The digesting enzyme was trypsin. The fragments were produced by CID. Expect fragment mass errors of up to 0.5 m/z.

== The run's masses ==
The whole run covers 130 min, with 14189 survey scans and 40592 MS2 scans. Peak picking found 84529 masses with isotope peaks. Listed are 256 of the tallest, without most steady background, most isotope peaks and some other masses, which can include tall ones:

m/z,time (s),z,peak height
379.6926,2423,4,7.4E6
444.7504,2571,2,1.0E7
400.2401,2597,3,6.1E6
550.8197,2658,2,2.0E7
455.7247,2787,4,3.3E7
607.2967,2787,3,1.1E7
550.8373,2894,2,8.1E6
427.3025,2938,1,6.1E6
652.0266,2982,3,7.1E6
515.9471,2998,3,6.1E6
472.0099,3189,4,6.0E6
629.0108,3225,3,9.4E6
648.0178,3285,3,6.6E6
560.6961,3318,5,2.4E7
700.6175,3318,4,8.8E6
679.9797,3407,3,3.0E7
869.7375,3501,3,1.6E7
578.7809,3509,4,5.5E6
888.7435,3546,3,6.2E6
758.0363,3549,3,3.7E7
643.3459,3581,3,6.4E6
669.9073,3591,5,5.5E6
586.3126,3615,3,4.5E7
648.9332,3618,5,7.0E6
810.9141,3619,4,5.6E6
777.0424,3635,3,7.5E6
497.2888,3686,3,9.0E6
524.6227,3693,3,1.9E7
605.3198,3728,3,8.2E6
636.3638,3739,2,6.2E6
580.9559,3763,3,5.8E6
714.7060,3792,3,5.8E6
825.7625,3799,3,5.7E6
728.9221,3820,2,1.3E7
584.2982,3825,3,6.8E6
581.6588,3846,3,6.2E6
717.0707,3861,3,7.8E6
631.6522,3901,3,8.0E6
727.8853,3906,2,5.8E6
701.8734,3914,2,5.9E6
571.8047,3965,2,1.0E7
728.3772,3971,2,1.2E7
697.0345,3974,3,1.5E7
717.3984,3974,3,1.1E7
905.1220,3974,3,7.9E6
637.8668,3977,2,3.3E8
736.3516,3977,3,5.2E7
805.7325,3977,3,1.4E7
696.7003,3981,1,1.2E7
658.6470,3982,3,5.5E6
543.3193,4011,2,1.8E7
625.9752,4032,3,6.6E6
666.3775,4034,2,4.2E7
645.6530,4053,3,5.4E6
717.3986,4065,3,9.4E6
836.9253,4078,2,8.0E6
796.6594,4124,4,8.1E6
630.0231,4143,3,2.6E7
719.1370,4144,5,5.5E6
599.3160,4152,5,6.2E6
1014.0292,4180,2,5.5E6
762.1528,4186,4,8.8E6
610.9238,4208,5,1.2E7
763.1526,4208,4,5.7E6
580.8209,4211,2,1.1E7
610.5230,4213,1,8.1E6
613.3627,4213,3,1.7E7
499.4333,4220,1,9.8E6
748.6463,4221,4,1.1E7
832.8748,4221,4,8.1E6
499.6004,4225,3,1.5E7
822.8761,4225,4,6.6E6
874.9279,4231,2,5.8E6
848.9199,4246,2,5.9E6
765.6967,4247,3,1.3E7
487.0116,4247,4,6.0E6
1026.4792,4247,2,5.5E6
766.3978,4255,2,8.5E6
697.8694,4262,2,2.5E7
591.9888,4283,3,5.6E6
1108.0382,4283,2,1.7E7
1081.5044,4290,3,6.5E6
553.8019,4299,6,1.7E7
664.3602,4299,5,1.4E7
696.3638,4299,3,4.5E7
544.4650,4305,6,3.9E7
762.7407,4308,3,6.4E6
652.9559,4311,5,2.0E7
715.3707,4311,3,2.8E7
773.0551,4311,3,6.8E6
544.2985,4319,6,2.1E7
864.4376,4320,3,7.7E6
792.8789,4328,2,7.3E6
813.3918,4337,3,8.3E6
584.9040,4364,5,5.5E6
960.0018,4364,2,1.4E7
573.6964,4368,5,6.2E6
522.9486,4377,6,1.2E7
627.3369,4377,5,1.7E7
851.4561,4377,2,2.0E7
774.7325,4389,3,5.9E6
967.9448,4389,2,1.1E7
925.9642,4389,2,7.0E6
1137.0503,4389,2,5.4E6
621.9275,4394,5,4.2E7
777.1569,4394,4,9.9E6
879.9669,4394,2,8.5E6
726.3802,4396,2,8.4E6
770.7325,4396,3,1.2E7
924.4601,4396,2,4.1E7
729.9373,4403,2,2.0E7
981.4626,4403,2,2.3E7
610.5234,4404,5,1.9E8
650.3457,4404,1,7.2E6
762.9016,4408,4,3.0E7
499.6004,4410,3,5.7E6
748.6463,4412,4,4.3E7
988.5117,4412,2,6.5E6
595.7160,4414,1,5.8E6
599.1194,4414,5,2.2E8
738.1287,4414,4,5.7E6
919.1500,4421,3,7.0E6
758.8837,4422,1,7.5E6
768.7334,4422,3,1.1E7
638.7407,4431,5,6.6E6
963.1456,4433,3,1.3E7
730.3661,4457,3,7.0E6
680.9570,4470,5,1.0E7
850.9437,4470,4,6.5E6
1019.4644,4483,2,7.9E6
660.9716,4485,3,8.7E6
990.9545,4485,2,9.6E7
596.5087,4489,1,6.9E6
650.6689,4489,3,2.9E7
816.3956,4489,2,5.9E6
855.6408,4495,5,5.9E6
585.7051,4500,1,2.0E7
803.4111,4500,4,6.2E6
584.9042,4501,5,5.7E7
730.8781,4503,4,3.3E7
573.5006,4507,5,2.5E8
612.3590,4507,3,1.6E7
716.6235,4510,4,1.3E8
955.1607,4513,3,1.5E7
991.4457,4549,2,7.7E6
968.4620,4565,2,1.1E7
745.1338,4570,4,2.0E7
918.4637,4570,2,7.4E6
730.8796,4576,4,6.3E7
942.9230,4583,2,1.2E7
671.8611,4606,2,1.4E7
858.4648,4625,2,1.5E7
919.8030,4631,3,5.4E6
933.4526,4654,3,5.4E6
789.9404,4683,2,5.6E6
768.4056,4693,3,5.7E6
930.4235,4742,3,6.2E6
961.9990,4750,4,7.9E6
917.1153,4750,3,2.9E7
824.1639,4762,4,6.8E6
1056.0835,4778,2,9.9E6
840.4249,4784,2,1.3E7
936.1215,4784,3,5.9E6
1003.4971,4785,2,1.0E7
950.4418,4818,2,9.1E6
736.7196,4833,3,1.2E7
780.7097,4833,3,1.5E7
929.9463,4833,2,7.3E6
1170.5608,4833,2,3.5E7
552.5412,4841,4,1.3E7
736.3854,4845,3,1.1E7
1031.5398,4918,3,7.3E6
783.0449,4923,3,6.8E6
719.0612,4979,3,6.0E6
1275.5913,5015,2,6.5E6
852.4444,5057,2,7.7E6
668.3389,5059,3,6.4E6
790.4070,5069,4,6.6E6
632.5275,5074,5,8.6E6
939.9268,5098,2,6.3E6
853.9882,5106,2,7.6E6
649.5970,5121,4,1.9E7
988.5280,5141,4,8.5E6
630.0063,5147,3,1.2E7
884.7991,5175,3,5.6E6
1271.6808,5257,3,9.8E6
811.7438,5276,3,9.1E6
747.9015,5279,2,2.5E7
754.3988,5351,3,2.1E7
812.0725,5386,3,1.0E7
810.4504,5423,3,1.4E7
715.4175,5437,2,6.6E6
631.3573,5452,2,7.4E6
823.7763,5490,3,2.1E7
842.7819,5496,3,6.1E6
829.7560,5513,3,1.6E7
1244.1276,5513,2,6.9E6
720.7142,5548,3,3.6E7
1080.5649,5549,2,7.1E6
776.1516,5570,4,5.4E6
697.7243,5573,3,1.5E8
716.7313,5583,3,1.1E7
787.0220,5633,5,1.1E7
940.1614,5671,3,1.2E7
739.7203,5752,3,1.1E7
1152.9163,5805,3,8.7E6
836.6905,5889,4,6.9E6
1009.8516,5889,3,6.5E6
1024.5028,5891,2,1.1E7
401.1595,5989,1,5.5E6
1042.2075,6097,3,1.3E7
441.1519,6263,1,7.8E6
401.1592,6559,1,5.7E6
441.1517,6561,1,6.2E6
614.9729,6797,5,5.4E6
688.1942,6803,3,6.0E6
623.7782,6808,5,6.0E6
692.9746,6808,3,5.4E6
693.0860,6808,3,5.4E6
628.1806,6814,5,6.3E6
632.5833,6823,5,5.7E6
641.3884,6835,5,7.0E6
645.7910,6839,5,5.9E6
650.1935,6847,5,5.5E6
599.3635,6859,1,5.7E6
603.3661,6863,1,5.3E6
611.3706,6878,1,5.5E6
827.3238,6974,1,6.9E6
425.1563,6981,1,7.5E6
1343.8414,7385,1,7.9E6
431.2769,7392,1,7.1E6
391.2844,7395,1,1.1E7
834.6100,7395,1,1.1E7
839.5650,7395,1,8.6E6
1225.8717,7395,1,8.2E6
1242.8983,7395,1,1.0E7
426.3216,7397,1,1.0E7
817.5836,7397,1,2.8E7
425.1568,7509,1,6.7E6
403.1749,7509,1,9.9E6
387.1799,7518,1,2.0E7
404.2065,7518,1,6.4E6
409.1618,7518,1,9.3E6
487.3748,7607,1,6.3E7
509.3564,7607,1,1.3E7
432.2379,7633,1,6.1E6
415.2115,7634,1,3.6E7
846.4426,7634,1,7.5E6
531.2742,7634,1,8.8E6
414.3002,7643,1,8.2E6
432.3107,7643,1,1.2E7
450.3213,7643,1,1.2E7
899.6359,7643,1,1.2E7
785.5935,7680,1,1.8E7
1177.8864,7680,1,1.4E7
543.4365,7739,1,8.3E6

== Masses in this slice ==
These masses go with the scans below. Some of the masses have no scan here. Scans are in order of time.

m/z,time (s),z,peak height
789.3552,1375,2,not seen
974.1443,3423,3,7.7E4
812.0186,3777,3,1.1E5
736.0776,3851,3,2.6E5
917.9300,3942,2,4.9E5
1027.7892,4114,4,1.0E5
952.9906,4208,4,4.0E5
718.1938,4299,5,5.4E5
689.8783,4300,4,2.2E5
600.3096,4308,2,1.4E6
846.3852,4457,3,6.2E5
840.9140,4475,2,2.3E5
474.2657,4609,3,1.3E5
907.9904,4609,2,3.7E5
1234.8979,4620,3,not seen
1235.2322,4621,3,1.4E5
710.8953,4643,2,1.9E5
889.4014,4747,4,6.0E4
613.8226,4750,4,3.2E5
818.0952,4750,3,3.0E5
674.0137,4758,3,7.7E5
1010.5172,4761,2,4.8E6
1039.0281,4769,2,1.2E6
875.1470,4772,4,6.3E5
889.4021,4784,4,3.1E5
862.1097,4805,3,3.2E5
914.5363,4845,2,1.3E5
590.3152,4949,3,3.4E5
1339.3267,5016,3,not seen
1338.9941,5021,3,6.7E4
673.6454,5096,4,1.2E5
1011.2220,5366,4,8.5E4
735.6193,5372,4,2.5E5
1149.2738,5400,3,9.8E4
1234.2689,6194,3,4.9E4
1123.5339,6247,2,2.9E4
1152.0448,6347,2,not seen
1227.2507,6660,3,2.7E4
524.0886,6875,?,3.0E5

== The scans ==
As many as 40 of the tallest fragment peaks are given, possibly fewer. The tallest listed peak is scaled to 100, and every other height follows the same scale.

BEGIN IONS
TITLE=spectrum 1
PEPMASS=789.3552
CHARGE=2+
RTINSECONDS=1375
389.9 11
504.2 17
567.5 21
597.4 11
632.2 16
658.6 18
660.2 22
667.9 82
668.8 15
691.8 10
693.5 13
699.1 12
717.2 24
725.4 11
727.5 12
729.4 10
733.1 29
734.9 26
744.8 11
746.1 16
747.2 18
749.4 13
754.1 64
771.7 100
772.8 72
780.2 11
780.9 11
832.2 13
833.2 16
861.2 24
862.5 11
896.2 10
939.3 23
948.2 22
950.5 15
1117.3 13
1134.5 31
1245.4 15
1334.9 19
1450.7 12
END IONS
Best hit: [Carbamidomethyl]-ADAEGESDLENSRK
Estimated confidence: 75%
Not ruled out: another sequence or form - 25%
Fragment annotation: 504.2 is y4, 861.2 is y7, 948.2 is y8, 1134.5 is y10, 632.2 is y11²⁺, 667.9 is y12²⁺, 725.4 is y13²⁺, 717.2 is b7, 832.2 is b8, 729.4 is y6-NH3, 699.1 is b7-H2O, 780.2 is precursor-H2O²⁺

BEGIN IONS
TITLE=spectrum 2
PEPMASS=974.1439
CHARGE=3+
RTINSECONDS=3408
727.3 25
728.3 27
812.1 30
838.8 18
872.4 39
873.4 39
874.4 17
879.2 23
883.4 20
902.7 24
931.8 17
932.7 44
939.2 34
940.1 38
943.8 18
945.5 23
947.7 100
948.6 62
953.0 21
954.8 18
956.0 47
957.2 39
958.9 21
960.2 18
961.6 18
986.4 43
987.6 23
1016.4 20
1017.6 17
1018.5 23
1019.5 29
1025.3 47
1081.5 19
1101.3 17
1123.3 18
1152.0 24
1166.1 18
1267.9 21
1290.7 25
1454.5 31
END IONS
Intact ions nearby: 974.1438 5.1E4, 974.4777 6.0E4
Best hit: AGGSNGGSGNKPQGPEAPAEGLN[Deamidated]PYGLVAPR
Estimated confidence: 15%
Not ruled out: AGGSNGGSGNKPQ[Deamidated]GPEAPAEGLNPYGLVAPR - 15%; AGGSN[Deamidated]GGSGNKPQGPEAPAEGLNPYGLVAPR - 15%; another sequence or form - 55%
The fragments leave the site open.
Fragment annotation (top candidate): 872.4 is y8, 1454.5 is y14, 1081.5 is y21²⁺, 1267.9 is y26²⁺, 883.4 is y27³⁺, 1025.3 is b23²⁺, 873.4 is b20-H2O²⁺

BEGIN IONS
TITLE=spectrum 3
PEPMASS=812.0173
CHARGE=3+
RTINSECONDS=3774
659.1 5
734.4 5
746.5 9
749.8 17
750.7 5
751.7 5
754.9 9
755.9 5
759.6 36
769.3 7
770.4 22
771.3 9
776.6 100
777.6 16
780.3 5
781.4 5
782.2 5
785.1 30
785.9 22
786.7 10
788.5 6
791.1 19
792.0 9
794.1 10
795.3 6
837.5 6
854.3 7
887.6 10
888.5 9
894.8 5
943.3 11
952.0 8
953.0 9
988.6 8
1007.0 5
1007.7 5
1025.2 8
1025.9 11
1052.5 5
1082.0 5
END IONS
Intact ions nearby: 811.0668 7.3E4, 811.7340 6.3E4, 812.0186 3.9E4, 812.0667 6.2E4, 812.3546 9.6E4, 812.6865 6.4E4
Best hit: YHPC[Carbamidomethyl]FWIDGQYLC[Carbamidomethyl]C[Carbamidomethyl]SQTAK
Estimated confidence: 60%
Not ruled out: another sequence or form - 40%
Fragment annotation: 854.3 is y7, 734.4 is b11²⁺, 791.1 is b12²⁺

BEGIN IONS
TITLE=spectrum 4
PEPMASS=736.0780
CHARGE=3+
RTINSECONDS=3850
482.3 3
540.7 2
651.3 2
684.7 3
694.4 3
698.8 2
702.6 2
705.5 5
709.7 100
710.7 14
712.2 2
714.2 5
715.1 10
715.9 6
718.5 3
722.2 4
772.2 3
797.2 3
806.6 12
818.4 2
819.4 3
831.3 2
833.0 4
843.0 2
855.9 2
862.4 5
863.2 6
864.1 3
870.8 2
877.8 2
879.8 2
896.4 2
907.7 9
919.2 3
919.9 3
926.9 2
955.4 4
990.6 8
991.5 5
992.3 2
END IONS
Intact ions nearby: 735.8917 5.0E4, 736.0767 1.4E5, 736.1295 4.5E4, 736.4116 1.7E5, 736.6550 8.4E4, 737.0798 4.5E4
Best hit: VRILSQLGSAVELNEDIPPR
Estimated confidence: 90%
Fragment annotation: 819.4 is y15²⁺

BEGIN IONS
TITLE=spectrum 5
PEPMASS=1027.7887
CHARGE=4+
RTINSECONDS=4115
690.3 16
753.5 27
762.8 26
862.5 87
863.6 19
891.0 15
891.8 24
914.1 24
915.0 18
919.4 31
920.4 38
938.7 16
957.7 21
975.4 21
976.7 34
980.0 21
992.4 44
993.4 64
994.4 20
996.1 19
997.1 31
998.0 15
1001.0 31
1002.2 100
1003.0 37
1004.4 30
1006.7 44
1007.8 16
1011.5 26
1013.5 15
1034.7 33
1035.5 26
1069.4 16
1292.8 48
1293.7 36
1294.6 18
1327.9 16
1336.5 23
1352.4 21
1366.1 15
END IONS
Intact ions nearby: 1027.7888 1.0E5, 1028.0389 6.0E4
Best hit: none found

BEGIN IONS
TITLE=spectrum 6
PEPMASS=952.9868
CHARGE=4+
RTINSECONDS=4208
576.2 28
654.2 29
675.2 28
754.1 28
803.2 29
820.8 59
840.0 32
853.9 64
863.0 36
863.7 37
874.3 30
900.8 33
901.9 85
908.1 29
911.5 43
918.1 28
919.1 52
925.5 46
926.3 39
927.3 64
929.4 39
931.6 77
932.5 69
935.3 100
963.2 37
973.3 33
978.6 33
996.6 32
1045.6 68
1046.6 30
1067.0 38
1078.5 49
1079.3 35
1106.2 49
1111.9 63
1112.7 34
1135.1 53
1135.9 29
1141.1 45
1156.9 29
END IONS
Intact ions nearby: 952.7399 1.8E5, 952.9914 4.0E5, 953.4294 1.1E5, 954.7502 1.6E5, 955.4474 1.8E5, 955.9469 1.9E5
Best hit: RAPSVANIGSHC[Carbamidomethyl]DLSLKIPEISIQDMTAQVTSPSGK at M+1
Estimated confidence: 15%
Not ruled out: RAPSVANIGSHC[Carbamidomethyl]DLSLKIPEISIQ[Deamidated]DMTAQVTSPSGK - 15%; RAPSVAN[Deamidated]IGSHC[Carbamidomethyl]DLSLKIPEISIQDMTAQVTSPSGK - 10%; another sequence or form - 60%
Fragment annotation (top candidate): 576.2 is y6, 675.2 is y7, 803.2 is y8, 874.3 is y9, 840.0 is b16²⁺, 754.1 is b21³⁺

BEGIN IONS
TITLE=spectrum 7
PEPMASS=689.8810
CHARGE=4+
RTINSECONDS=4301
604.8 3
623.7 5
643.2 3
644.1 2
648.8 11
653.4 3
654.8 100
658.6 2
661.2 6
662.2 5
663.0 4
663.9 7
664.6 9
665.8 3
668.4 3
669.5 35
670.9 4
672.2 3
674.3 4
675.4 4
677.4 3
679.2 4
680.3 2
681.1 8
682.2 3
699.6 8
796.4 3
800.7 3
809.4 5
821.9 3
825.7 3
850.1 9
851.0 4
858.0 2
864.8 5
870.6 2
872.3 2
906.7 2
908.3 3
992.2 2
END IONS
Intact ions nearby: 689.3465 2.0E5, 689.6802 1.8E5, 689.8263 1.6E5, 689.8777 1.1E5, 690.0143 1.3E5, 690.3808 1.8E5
Best hit: no reliable match

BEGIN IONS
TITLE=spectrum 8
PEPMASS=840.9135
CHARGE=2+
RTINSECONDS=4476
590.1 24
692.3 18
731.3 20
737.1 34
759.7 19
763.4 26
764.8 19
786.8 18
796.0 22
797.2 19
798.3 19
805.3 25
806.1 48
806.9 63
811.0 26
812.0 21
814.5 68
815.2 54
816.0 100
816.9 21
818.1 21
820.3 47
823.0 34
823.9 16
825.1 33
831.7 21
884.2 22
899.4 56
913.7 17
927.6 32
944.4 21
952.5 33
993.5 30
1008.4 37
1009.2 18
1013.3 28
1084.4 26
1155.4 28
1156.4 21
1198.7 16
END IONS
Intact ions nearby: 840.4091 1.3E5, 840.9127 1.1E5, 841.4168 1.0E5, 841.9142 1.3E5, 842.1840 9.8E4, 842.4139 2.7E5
Best hit: IAELVAAEFFDQGDR
Estimated confidence: 90%
Fragment annotation: 590.1 is y5, 737.1 is y6, 884.2 is y7, 1013.3 is y8, 1084.4 is y9, 1155.4 is y10, 797.2 is b8, 944.4 is b9, 831.7 is precursor-H2O²⁺, 1156.4 is y10+i

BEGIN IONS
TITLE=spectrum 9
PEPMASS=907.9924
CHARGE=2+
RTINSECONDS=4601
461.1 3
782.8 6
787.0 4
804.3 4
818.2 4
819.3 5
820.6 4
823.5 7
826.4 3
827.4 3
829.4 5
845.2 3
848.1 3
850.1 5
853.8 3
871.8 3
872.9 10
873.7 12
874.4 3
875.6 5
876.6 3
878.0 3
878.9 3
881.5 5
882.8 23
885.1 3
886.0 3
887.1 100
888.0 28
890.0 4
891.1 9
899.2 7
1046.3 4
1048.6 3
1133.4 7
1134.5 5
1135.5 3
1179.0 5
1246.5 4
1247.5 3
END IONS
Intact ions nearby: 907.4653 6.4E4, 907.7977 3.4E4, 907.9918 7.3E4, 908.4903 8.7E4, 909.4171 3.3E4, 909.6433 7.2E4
Best hit: QVLEVLSDLDLEQVSK
Estimated confidence: 90%
Fragment annotation: 461.1 is y4, 818.2 is y7, 1046.3 is y9, 1133.4 is y10, 1246.5 is y11, 1134.5 is y10+i, 1247.5 is y11+i

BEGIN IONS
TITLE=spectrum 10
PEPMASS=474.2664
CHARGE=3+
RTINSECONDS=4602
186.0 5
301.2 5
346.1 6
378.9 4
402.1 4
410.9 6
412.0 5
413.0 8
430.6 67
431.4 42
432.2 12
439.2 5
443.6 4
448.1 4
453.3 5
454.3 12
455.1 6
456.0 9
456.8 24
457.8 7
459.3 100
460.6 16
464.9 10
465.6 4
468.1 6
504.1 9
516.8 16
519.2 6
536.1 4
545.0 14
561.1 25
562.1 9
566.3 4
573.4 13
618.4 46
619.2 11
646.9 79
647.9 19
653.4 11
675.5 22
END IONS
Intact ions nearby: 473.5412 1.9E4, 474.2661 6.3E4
Best hit: AGFLD[Carbamidomethyl]LKDFLPK
Estimated confidence: 35%
Not ruled out: [Carbamidomethyl]-AGFLDLKDFLPK - 25%; AGFLDLKDFLPK[Carbamidomethyl] - 5%; another sequence or form - 35%
The fragments leave the site open.
Fragment annotation (top candidate): 504.1 is y4, 430.6 is y7²⁺, 516.8 is y8²⁺, 573.4 is y9²⁺, 646.9 is y10²⁺, 675.5 is y11²⁺, 561.1 is b5, 459.3 is b8²⁺, 562.1 is b5+i

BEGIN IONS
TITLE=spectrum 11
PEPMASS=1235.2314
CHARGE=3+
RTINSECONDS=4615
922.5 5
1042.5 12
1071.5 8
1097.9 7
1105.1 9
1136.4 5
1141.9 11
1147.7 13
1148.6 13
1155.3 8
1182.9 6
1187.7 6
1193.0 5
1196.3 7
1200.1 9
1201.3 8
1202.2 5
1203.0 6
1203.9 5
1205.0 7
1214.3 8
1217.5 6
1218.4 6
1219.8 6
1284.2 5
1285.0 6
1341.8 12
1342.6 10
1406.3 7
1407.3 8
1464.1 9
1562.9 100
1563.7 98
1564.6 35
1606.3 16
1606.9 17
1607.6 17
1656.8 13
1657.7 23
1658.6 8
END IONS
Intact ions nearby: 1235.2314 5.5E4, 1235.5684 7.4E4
Best hit: VYQTSPTDEDEEDDESSAAALFTSELLRQEQAK at M+1
Estimated confidence: 90%
Fragment annotation: 1155.3 is y21²⁺, 1219.8 is y22²⁺, 1284.2 is y23²⁺, 1341.8 is y24²⁺, 1406.3 is y25²⁺, 1042.5 is y28³⁺, 1656.8 is y30²⁺, 1105.1 is y30³⁺, 1147.7 is y31³⁺, 1136.4 is b10, 1607.6 is b14-NH3, 1407.3 is b26-H2O²⁺, 1562.9 is y13 or y28²⁺

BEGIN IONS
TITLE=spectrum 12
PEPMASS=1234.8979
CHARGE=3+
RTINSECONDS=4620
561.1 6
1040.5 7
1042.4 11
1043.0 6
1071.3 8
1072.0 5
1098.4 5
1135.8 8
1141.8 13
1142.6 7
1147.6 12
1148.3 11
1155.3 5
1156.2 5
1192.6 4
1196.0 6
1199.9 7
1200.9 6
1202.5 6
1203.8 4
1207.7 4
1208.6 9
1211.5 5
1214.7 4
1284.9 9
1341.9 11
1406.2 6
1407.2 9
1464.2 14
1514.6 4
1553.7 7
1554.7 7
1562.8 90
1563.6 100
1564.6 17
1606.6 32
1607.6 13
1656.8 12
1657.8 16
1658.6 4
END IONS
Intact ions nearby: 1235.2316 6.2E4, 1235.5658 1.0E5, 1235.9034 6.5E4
Best hit: VYQTSPTDEDEEDDESSAAALFTSELLRQEQAK
Estimated confidence: 90%
Fragment annotation: 1155.3 is y21²⁺, 1341.9 is y24²⁺, 1406.2 is y25²⁺, 1042.4 is y28³⁺, 1656.8 is y30²⁺, 1147.6 is y31³⁺, 1553.7 is y28-H2O²⁺, 1141.8 is y31-H2O³⁺, 561.1 is b5-H2O, 1407.2 is b26-H2O²⁺, 1071.3 is b20²⁺ or y29³⁺, 1562.8 is y13 or y28²⁺, 1606.6 is y29²⁺ or b14-H2O

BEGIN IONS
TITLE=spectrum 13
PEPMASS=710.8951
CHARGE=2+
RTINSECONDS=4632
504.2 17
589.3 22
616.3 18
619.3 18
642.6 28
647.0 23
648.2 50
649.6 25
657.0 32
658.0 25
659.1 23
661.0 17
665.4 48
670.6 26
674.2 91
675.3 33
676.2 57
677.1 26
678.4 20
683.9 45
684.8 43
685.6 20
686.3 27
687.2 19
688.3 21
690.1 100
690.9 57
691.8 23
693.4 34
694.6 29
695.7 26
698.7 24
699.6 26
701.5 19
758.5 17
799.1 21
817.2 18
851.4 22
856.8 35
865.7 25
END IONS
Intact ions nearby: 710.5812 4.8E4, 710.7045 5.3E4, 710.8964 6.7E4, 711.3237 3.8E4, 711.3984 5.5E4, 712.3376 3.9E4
Best hit: unidentified

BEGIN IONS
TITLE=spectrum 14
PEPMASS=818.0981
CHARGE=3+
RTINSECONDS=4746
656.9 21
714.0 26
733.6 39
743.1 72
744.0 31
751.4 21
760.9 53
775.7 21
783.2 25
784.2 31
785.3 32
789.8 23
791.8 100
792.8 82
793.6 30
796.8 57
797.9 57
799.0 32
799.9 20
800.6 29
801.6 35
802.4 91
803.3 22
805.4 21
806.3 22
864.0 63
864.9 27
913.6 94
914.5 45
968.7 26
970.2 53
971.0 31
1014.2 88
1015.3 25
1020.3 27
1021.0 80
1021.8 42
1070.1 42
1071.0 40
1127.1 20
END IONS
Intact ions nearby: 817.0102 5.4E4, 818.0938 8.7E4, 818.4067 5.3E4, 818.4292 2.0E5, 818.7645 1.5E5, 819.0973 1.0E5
Best hit: EAIVTLVELGDDWERTEVLHK
Estimated confidence: 99%
Fragment annotation: 656.9 is y10²⁺, 743.1 is y12²⁺, 913.6 is y15²⁺, 970.2 is y16²⁺, 1021.0 is y17²⁺, 1070.1 is y18²⁺, 714.0 is y18³⁺, 1127.1 is y19²⁺, 968.7 is b9, 864.0 is y14²⁺ or b15²⁺

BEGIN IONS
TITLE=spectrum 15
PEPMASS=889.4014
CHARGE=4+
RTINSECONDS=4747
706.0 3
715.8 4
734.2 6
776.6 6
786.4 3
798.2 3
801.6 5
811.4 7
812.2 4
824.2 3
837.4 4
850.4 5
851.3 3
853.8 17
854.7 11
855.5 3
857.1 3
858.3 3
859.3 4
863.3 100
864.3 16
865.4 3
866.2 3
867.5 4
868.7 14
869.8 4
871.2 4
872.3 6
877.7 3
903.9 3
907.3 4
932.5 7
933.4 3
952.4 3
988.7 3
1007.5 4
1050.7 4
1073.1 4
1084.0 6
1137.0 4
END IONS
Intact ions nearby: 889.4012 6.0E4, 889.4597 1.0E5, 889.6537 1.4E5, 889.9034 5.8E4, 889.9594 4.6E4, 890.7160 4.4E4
Best hit: no peptide assigned

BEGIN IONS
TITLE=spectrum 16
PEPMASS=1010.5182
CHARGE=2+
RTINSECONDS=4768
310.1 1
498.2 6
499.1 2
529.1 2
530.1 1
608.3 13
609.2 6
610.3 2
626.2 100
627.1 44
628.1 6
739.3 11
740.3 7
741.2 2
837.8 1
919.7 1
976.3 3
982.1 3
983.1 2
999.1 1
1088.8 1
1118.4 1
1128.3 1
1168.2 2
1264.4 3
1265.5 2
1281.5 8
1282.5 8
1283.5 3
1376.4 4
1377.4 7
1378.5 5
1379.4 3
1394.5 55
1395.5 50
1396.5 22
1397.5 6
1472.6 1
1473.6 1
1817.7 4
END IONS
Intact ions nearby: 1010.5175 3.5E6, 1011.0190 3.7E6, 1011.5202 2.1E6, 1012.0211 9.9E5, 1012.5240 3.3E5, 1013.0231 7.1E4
Best hit: ALYLSDNDFEILPPDIGK
Estimated confidence: 90%
Fragment annotation: 529.1 is y5, 626.2 is y6, 739.3 is y7, 1472.6 is y13, 1281.5 is b11, 1394.5 is b12, 608.3 is y6-H2O, 1817.7 is y16-H2O, 1264.4 is b11-NH3, 1376.4 is b12-H2O, 1377.4 is b12-NH3, 627.1 is y6+i, 740.3 is y7+i, 1265.5 is b11-NH3+i, 1282.5 is b11+i, 1378.5 is b12-NH3+i, 1395.5 is b12+i

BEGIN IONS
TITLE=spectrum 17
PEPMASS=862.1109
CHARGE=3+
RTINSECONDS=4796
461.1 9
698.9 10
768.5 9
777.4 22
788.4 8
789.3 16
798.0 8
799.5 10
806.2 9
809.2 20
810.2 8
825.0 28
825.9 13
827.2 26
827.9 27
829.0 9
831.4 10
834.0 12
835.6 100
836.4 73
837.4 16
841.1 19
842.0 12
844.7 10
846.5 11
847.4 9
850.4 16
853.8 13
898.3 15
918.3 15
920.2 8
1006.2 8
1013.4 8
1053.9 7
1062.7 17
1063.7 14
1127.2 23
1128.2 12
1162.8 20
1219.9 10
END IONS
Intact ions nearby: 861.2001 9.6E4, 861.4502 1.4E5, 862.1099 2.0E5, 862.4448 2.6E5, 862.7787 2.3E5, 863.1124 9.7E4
Best hit: none found

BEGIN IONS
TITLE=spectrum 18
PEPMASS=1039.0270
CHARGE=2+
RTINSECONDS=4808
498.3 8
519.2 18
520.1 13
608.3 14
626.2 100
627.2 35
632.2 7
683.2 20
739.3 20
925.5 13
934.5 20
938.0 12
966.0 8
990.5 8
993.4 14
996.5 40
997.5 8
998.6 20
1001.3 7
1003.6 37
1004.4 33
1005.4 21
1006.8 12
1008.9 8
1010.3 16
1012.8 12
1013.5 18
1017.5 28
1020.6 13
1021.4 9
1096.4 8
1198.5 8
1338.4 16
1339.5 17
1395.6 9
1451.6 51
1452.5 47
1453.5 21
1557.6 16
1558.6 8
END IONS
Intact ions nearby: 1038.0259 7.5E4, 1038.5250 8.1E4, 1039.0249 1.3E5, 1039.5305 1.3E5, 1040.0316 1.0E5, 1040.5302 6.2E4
Best hit: [Carbamidomethyl]-ALYLSDNDFEILPPDIGK
Estimated confidence: 25%
Not ruled out: ALYLSDNDFE[Carbamidomethyl]ILPPDIGK - 5%; another sequence or form - 70%
The fragments leave the site open.
Fragment annotation (top candidate): 626.2 is y6, 739.3 is y7, 1096.4 is b9, 1338.4 is b11, 1451.6 is b12, 608.3 is y6-H2O, 966.0 is y17-H2O²⁺, 627.2 is y6+i, 1452.5 is b12+i

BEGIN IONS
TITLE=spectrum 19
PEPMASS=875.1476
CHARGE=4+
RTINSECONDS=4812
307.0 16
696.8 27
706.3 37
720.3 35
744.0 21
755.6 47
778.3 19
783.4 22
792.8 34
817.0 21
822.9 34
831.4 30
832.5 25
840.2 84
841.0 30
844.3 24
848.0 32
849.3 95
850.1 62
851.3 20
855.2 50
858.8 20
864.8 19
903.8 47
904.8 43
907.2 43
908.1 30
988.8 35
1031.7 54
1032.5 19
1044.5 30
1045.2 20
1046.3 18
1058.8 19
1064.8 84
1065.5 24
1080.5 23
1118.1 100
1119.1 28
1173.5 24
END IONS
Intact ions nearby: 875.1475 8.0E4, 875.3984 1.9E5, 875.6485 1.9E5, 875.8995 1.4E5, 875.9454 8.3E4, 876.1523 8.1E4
Best hit: AHC[Carbamidomethyl]LSEVEHDTMPADLPAIAADFVEDQEVC[Carbamidomethyl]K
Estimated confidence: 90%
Fragment annotation: 307.0 is y2, 778.3 is y6, 907.2 is y7, 903.8 is b16²⁺, 1080.5 is b20²⁺, 720.3 is b20³⁺, 831.4 is b23³⁺, 864.8 is b24³⁺, 988.8 is b27³⁺, 1031.7 is b28³⁺, 1064.8 is b29³⁺, 1118.1 is b30³⁺, 1044.5 is y19²⁺ or b19²⁺, 908.1 is y7+i

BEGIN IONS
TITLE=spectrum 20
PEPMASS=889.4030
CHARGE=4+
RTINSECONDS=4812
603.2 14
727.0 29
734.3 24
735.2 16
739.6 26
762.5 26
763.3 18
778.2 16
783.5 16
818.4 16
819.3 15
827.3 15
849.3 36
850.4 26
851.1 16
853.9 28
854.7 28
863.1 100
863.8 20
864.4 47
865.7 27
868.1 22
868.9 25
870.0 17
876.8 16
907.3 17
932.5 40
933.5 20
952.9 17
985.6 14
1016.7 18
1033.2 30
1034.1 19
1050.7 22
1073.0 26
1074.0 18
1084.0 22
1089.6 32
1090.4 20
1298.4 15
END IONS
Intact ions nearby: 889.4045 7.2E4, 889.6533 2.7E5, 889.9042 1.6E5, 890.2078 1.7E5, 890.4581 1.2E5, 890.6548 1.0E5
Best hit: [Carbamidomethyl]-AHC[Carbamidomethyl]LSEVEHDTMPADLPAIAADFVEDQEVC[Carbamidomethyl]K
Estimated confidence: 20%
Not ruled out: AH[Carbamidomethyl]C[Carbamidomethyl]LSEVEHDTMPADLPAIAADFVEDQEVC[Carbamidomethyl]K - 5%; AHC[Carbamidomethyl]LSEVEH[Carbamidomethyl]DTMPADLPAIAADFVEDQEVC[Carbamidomethyl]K - 5%; another sequence or form - 70%
The fragments leave the site open.
Fragment annotation (top candidate): 778.2 is y6, 907.3 is y7, 762.5 is y13²⁺, 734.3 is b12²⁺, 818.4 is b14²⁺, 932.5 is b16²⁺, 1016.7 is b18²⁺, 1073.0 is b19²⁺, 739.6 is b20³⁺, 1050.7 is b28³⁺

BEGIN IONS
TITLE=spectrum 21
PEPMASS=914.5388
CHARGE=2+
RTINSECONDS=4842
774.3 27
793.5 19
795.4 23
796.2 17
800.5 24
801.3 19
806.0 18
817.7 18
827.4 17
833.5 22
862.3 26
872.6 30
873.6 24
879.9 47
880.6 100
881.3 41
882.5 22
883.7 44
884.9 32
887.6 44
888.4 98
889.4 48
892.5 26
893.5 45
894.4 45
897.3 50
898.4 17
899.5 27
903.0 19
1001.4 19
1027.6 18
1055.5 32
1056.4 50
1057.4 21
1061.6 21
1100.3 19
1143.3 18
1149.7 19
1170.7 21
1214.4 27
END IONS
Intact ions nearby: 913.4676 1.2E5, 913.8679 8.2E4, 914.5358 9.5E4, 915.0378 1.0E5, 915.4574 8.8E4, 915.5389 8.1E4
Best hit: TNITLANVIRQLGSLSK
Estimated confidence: 90%
Fragment annotation: 888.4 is y8, 827.4 is b8, 889.4 is y8+i

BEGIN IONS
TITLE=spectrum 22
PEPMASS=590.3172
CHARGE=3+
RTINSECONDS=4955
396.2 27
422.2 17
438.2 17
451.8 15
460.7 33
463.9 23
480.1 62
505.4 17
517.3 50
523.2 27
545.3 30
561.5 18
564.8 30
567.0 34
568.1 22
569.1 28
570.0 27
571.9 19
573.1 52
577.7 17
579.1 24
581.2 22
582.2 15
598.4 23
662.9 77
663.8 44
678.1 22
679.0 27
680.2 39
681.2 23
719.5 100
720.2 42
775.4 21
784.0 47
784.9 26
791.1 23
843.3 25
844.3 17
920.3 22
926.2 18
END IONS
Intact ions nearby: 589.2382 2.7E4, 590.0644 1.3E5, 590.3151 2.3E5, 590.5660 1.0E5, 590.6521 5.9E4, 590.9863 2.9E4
Best hit: LLETIDQLYLE[Carbamidomethyl]YAK
Estimated confidence: 25%
Not ruled out: LLETIDQLYLEYAK[Carbamidomethyl] - 10%; another sequence or form - 65%
The fragments leave the site open.
Fragment annotation (top candidate): 567.0 is y4, 680.2 is y5, 843.3 is y6, 422.2 is y6²⁺, 926.2 is b8, 463.9 is b8²⁺, 545.3 is b9²⁺, 681.2 is y5+i, 844.3 is y6+i

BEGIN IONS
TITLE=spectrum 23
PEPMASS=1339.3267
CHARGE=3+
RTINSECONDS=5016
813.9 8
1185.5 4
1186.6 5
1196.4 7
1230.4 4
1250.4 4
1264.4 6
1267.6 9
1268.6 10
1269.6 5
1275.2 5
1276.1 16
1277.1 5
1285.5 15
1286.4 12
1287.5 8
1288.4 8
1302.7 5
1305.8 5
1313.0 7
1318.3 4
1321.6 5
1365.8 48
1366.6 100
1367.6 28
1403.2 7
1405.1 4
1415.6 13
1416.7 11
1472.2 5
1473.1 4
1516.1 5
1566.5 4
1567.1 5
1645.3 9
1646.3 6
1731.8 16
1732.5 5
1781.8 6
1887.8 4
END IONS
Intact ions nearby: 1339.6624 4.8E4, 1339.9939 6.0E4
Best hit: ILTQVGDGTTSLVPGWNLFC[Carbamidomethyl]TEPEPVTSFHC[Carbamidomethyl]EVVPK at M+1
Estimated confidence: 30%
Not ruled out: ILTQVGDGTTSLVPGWN[Deamidated]LFC[Carbamidomethyl]TEPEPVTSFHC[Carbamidomethyl]EVVPK - 15%; another sequence or form - 55%
Fragment annotation (top candidate): 1302.7 is y11, 1365.8 is y23²⁺, 1415.6 is y24²⁺, 1185.5 is y10-H2O, 1267.6 is b13-H2O, 1268.6 is b13-NH3, 1285.5 is b13 or y11-NH3, 1269.6 is b13-NH3+i

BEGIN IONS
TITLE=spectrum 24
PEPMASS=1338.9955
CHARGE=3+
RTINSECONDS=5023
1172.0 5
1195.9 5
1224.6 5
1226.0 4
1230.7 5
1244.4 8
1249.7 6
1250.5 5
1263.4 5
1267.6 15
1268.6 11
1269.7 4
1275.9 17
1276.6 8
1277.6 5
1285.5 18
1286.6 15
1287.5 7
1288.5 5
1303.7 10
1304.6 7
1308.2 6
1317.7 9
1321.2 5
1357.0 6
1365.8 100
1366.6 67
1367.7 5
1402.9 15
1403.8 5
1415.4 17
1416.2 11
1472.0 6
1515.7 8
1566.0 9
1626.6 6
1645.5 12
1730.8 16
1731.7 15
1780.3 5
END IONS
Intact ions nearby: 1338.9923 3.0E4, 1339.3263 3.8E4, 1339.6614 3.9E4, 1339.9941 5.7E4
Best hit: ILTQVGDGTTSLVPGWNLFC[Carbamidomethyl]TEPEPVTSFHC[Carbamidomethyl]EVVPK
Estimated confidence: 90%
Fragment annotation: 1365.8 is y23²⁺, 1415.4 is y24²⁺, 1515.7 is y26²⁺, 1566.0 is y27²⁺, 1730.8 is y31²⁺, 1780.3 is y32²⁺, 1267.6 is b13-H2O, 1285.5 is b13 or y11-NH3, 1268.6 is b13-H2O+i

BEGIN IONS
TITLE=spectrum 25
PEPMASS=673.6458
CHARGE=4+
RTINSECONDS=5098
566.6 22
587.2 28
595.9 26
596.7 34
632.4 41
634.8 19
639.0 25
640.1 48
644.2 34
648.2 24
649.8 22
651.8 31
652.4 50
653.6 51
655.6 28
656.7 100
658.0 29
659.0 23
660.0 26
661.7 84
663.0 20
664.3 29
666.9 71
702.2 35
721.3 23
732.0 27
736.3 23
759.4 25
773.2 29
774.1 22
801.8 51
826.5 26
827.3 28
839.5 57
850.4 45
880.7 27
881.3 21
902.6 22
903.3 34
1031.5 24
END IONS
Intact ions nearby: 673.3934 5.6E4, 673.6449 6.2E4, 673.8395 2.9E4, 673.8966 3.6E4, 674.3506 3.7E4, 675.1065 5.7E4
Best hit: ALIRKPLLLILDDATSALDAGNQLR at M+1
Estimated confidence: 35%
Not ruled out: another sequence or form - 65%
Fragment annotation: 587.2 is y5, 658.0 is y6, 773.2 is y7, 903.3 is b17²⁺, 702.2 is b20³⁺, 801.8 is b23³⁺, 839.5 is b24³⁺, 640.1 is b18³⁺ or y6-H2O

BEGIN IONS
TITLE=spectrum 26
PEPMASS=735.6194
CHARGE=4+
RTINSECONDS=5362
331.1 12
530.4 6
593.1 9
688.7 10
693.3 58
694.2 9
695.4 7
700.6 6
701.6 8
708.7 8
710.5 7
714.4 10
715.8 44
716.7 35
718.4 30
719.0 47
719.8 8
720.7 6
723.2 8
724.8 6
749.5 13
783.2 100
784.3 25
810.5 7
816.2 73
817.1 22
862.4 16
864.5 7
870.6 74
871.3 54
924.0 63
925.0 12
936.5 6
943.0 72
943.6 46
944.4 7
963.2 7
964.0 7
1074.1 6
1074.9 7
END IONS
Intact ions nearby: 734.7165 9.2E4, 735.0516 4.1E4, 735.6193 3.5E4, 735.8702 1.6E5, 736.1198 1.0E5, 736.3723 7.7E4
Best hit: IGC[Carbamidomethyl]YVTVFQNISNLRDVFYREMSK
Estimated confidence: 90%
Fragment annotation: 530.4 is y8²⁺, 936.5 is y15²⁺, 1074.1 is y17²⁺, 783.2 is y19³⁺, 924.0 is y22³⁺, 943.0 is y23³⁺, 331.1 is b3, 593.1 is b5, 816.2 is y20³⁺ or b20³⁺, 870.6 is y21³⁺ or y14-H2O²⁺

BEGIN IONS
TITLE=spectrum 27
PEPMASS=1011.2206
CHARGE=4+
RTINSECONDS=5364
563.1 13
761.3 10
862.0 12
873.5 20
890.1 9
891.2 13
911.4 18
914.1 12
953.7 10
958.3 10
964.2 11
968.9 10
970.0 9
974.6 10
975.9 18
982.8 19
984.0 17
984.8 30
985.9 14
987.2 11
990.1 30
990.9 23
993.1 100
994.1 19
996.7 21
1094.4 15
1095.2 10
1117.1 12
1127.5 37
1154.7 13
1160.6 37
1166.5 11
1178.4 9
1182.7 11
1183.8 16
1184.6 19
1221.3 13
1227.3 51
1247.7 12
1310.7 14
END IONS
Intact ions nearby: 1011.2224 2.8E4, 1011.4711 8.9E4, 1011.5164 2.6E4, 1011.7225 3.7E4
Best hit: KQEEATALEEDSTDWEKELQQELQEYEVVAESEK at M+1
Estimated confidence: 85%
Not ruled out: another sequence or form - 15%
Fragment annotation: 563.1 is y5, 761.3 is y7, 1182.7 is y10, 1310.7 is y11, 1154.7 is y19²⁺, 1247.7 is y20²⁺, 1117.1 is b19²⁺, 911.4 is b23³⁺, 1094.4 is b27³⁺, 1127.5 is b28³⁺, 1160.6 is b29³⁺, 1227.3 is b31³⁺, 873.5 is y8-NH3 or b22³⁺

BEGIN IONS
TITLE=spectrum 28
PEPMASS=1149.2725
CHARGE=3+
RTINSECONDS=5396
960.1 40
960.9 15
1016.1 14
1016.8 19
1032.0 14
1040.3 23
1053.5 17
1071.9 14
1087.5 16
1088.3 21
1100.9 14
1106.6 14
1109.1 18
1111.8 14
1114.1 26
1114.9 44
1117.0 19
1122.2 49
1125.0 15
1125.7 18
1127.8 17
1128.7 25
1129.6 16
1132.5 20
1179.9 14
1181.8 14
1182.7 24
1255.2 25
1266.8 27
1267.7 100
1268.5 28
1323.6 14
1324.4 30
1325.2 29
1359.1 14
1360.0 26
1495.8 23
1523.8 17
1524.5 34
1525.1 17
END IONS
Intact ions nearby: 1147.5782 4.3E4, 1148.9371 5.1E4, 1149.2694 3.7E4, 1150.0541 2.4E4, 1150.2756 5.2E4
Best hit: LATLGGSQALGLDSEIGNFEVGKEFDALLINPR at M+1
Estimated confidence: 85%
Not ruled out: another sequence or form - 15%
Fragment annotation: 960.1 is y17²⁺, 1016.8 is y18²⁺, 1323.6 is y24²⁺, 1359.1 is y25²⁺, 1523.8 is y29²⁺

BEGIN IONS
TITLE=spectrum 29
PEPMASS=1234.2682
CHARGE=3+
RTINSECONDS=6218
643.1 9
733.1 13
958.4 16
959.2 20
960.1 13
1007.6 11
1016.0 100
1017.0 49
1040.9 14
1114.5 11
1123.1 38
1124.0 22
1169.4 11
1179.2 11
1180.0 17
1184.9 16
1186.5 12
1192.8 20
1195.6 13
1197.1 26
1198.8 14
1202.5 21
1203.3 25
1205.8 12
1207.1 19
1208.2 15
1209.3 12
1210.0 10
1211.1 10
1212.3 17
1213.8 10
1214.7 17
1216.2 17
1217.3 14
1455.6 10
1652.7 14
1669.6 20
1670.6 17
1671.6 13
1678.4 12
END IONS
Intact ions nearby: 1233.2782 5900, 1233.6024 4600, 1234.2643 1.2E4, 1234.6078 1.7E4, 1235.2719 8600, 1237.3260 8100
Best hit: TLPYLVSNVIELLDVDPNDQEEDGANIDLDSQR at M+1
Estimated confidence: 60%
Not ruled out: another sequence or form - 40%
Fragment annotation: 733.1 is y6, 1203.3 is y11, 958.4 is y17²⁺, 1016.0 is y18²⁺, 1123.1 is y20²⁺, 1179.2 is y21²⁺, 1455.6 is b13, 1669.6 is b15, 1184.9 is b21²⁺, 1652.7 is b15-NH3, 1670.6 is b15+i

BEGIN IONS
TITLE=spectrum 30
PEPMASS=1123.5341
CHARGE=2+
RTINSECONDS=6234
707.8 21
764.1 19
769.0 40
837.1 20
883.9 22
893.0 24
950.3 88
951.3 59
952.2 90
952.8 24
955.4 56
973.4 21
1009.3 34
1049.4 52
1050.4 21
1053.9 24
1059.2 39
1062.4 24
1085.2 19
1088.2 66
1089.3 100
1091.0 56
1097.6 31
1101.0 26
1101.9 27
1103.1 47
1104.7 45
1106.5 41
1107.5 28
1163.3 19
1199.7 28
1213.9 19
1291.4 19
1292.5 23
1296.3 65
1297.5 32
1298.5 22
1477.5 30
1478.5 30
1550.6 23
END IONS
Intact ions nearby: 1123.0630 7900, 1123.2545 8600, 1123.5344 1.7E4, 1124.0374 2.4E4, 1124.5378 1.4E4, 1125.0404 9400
Best hit: DLDPNDVWEIVGELGDGAFGK
Estimated confidence: 90%
Fragment annotation: 764.1 is y8, 950.3 is y10, 1049.4 is y11, 1291.4 is y13, 1477.5 is y14, 952.2 is y18²⁺, 1009.3 is y19²⁺, 769.0 is b7, 955.4 is b8, 1296.3 is b11, 951.3 is y10+i, 1050.4 is y11+i, 1297.5 is b11+i, 1478.5 is y14+i

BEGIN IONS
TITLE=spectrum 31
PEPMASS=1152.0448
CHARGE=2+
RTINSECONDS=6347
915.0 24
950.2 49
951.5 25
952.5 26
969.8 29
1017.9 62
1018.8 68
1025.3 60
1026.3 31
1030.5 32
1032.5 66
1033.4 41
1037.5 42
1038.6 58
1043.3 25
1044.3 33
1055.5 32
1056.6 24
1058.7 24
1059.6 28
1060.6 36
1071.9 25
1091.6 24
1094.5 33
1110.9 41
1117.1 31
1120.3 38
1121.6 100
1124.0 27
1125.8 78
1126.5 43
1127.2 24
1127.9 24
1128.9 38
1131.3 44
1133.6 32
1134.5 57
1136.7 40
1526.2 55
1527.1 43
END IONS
Best hit: [Carbamidomethyl]-DLDPNDVWEIVGELGDGAFGK
Estimated confidence: 35%
Not ruled out: VVC[Carbamidomethyl]GMLGFPSQTSVNSHYYR at M+1 - 5%; another sequence or form - 60%
Fragment annotation (top candidate): 950.2 is y10, 952.5 is y18²⁺

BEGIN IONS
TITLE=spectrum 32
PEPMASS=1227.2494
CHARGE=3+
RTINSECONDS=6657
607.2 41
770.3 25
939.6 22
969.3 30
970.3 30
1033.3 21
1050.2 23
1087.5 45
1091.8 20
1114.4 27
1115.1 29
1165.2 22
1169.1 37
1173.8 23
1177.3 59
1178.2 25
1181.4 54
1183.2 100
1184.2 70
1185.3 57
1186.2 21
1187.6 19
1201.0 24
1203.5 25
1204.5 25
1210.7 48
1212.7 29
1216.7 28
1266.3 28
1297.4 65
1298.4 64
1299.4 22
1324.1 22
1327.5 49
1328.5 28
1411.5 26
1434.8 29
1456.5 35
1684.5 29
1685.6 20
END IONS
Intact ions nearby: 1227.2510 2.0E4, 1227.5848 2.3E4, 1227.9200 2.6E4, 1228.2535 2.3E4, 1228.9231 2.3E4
Best hit: [Carbamidomethyl]-IIDLEEAEDEIEDIQQEITVLSQC[Carbamidomethyl]DSPYVTK
Estimated confidence: 35%
Not ruled out: another sequence or form - 65%
Fragment annotation: 607.2 is y5, 969.3 is y8, 1297.4 is y11, 1177.3 is y20²⁺, 770.3 is b6, 1327.5 is b11, 1456.5 is b12, 1684.5 is b14, 1091.8 is b18²⁺, 1411.5 is y24-NH3²⁺ or y24-H2O²⁺, 1298.4 is y11+i, 1328.5 is b11+i, 1685.6 is b14+i

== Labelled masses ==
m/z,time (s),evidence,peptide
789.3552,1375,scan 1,[Carbamidomethyl]-ADAEGESDLENSRK (uncertain)
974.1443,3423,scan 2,AGGSNGGSGNKPQGPEAPAEGLN[Deamidated]PYGLVAPR (only a guess)
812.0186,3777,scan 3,YHPC[Carbamidomethyl]FWIDGQYLC[Carbamidomethyl]C[Carbamidomethyl]SQTAK (uncertain)
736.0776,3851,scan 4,VRILSQLGSAVELNEDIPPR
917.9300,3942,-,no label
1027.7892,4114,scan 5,no label
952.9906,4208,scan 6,RAPSVANIGSHC[Carbamidomethyl]DLSLKIPEISIQDMTAQVTSPSGK at M+1 (only a guess)
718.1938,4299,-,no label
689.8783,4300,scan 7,no label
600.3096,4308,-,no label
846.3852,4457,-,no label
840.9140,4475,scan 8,IAELVAAEFFDQGDR
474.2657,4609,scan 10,AGFLD[Carbamidomethyl]LKDFLPK (only a guess)
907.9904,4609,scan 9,QVLEVLSDLDLEQVSK
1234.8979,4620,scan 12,VYQTSPTDEDEEDDESSAAALFTSELLRQEQAK
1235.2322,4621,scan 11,VYQTSPTDEDEEDDESSAAALFTSELLRQEQAK at M+1
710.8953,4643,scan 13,no label
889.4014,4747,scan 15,no label
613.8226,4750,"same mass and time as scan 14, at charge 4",EAIVTLVELGDDWERTEVLHK
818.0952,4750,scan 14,EAIVTLVELGDDWERTEVLHK
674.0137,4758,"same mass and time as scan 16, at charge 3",ALYLSDNDFEILPPDIGK
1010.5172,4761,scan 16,ALYLSDNDFEILPPDIGK
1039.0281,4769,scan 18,[Carbamidomethyl]-ALYLSDNDFEILPPDIGK (only a guess)
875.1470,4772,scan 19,AHC[Carbamidomethyl]LSEVEHDTMPADLPAIAADFVEDQEVC[Carbamidomethyl]K
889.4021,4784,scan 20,[Carbamidomethyl]-AHC[Carbamidomethyl]LSEVEHDTMPADLPAIAADFVEDQEVC[Carbamidomethyl]K (only a guess)
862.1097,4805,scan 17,no label
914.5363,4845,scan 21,TNITLANVIRQLGSLSK
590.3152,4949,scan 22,LLETIDQLYLE[Carbamidomethyl]YAK (only a guess)
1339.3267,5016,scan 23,ILTQVGDGTTSLVPGWNLFC[Carbamidomethyl]TEPEPVTSFHC[Carbamidomethyl]EVVPK at M+1 (only a guess)
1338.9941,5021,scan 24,ILTQVGDGTTSLVPGWNLFC[Carbamidomethyl]TEPEPVTSFHC[Carbamidomethyl]EVVPK
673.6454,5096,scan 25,ALIRKPLLLILDDATSALDAGNQLR at M+1 (only a guess)
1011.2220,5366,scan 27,KQEEATALEEDSTDWEKELQQELQEYEVVAESEK at M+1
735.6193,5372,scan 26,IGC[Carbamidomethyl]YVTVFQNISNLRDVFYREMSK
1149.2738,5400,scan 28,LATLGGSQALGLDSEIGNFEVGKEFDALLINPR at M+1
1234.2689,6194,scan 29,TLPYLVSNVIELLDVDPNDQEEDGANIDLDSQR at M+1 (uncertain)
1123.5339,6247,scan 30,DLDPNDVWEIVGELGDGAFGK
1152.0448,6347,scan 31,[Carbamidomethyl]-DLDPNDVWEIVGELGDGAFGK (only a guess)
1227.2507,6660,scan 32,[Carbamidomethyl]-IIDLEEAEDEIEDIQQEITVLSQC[Carbamidomethyl]DSPYVTK (only a guess)
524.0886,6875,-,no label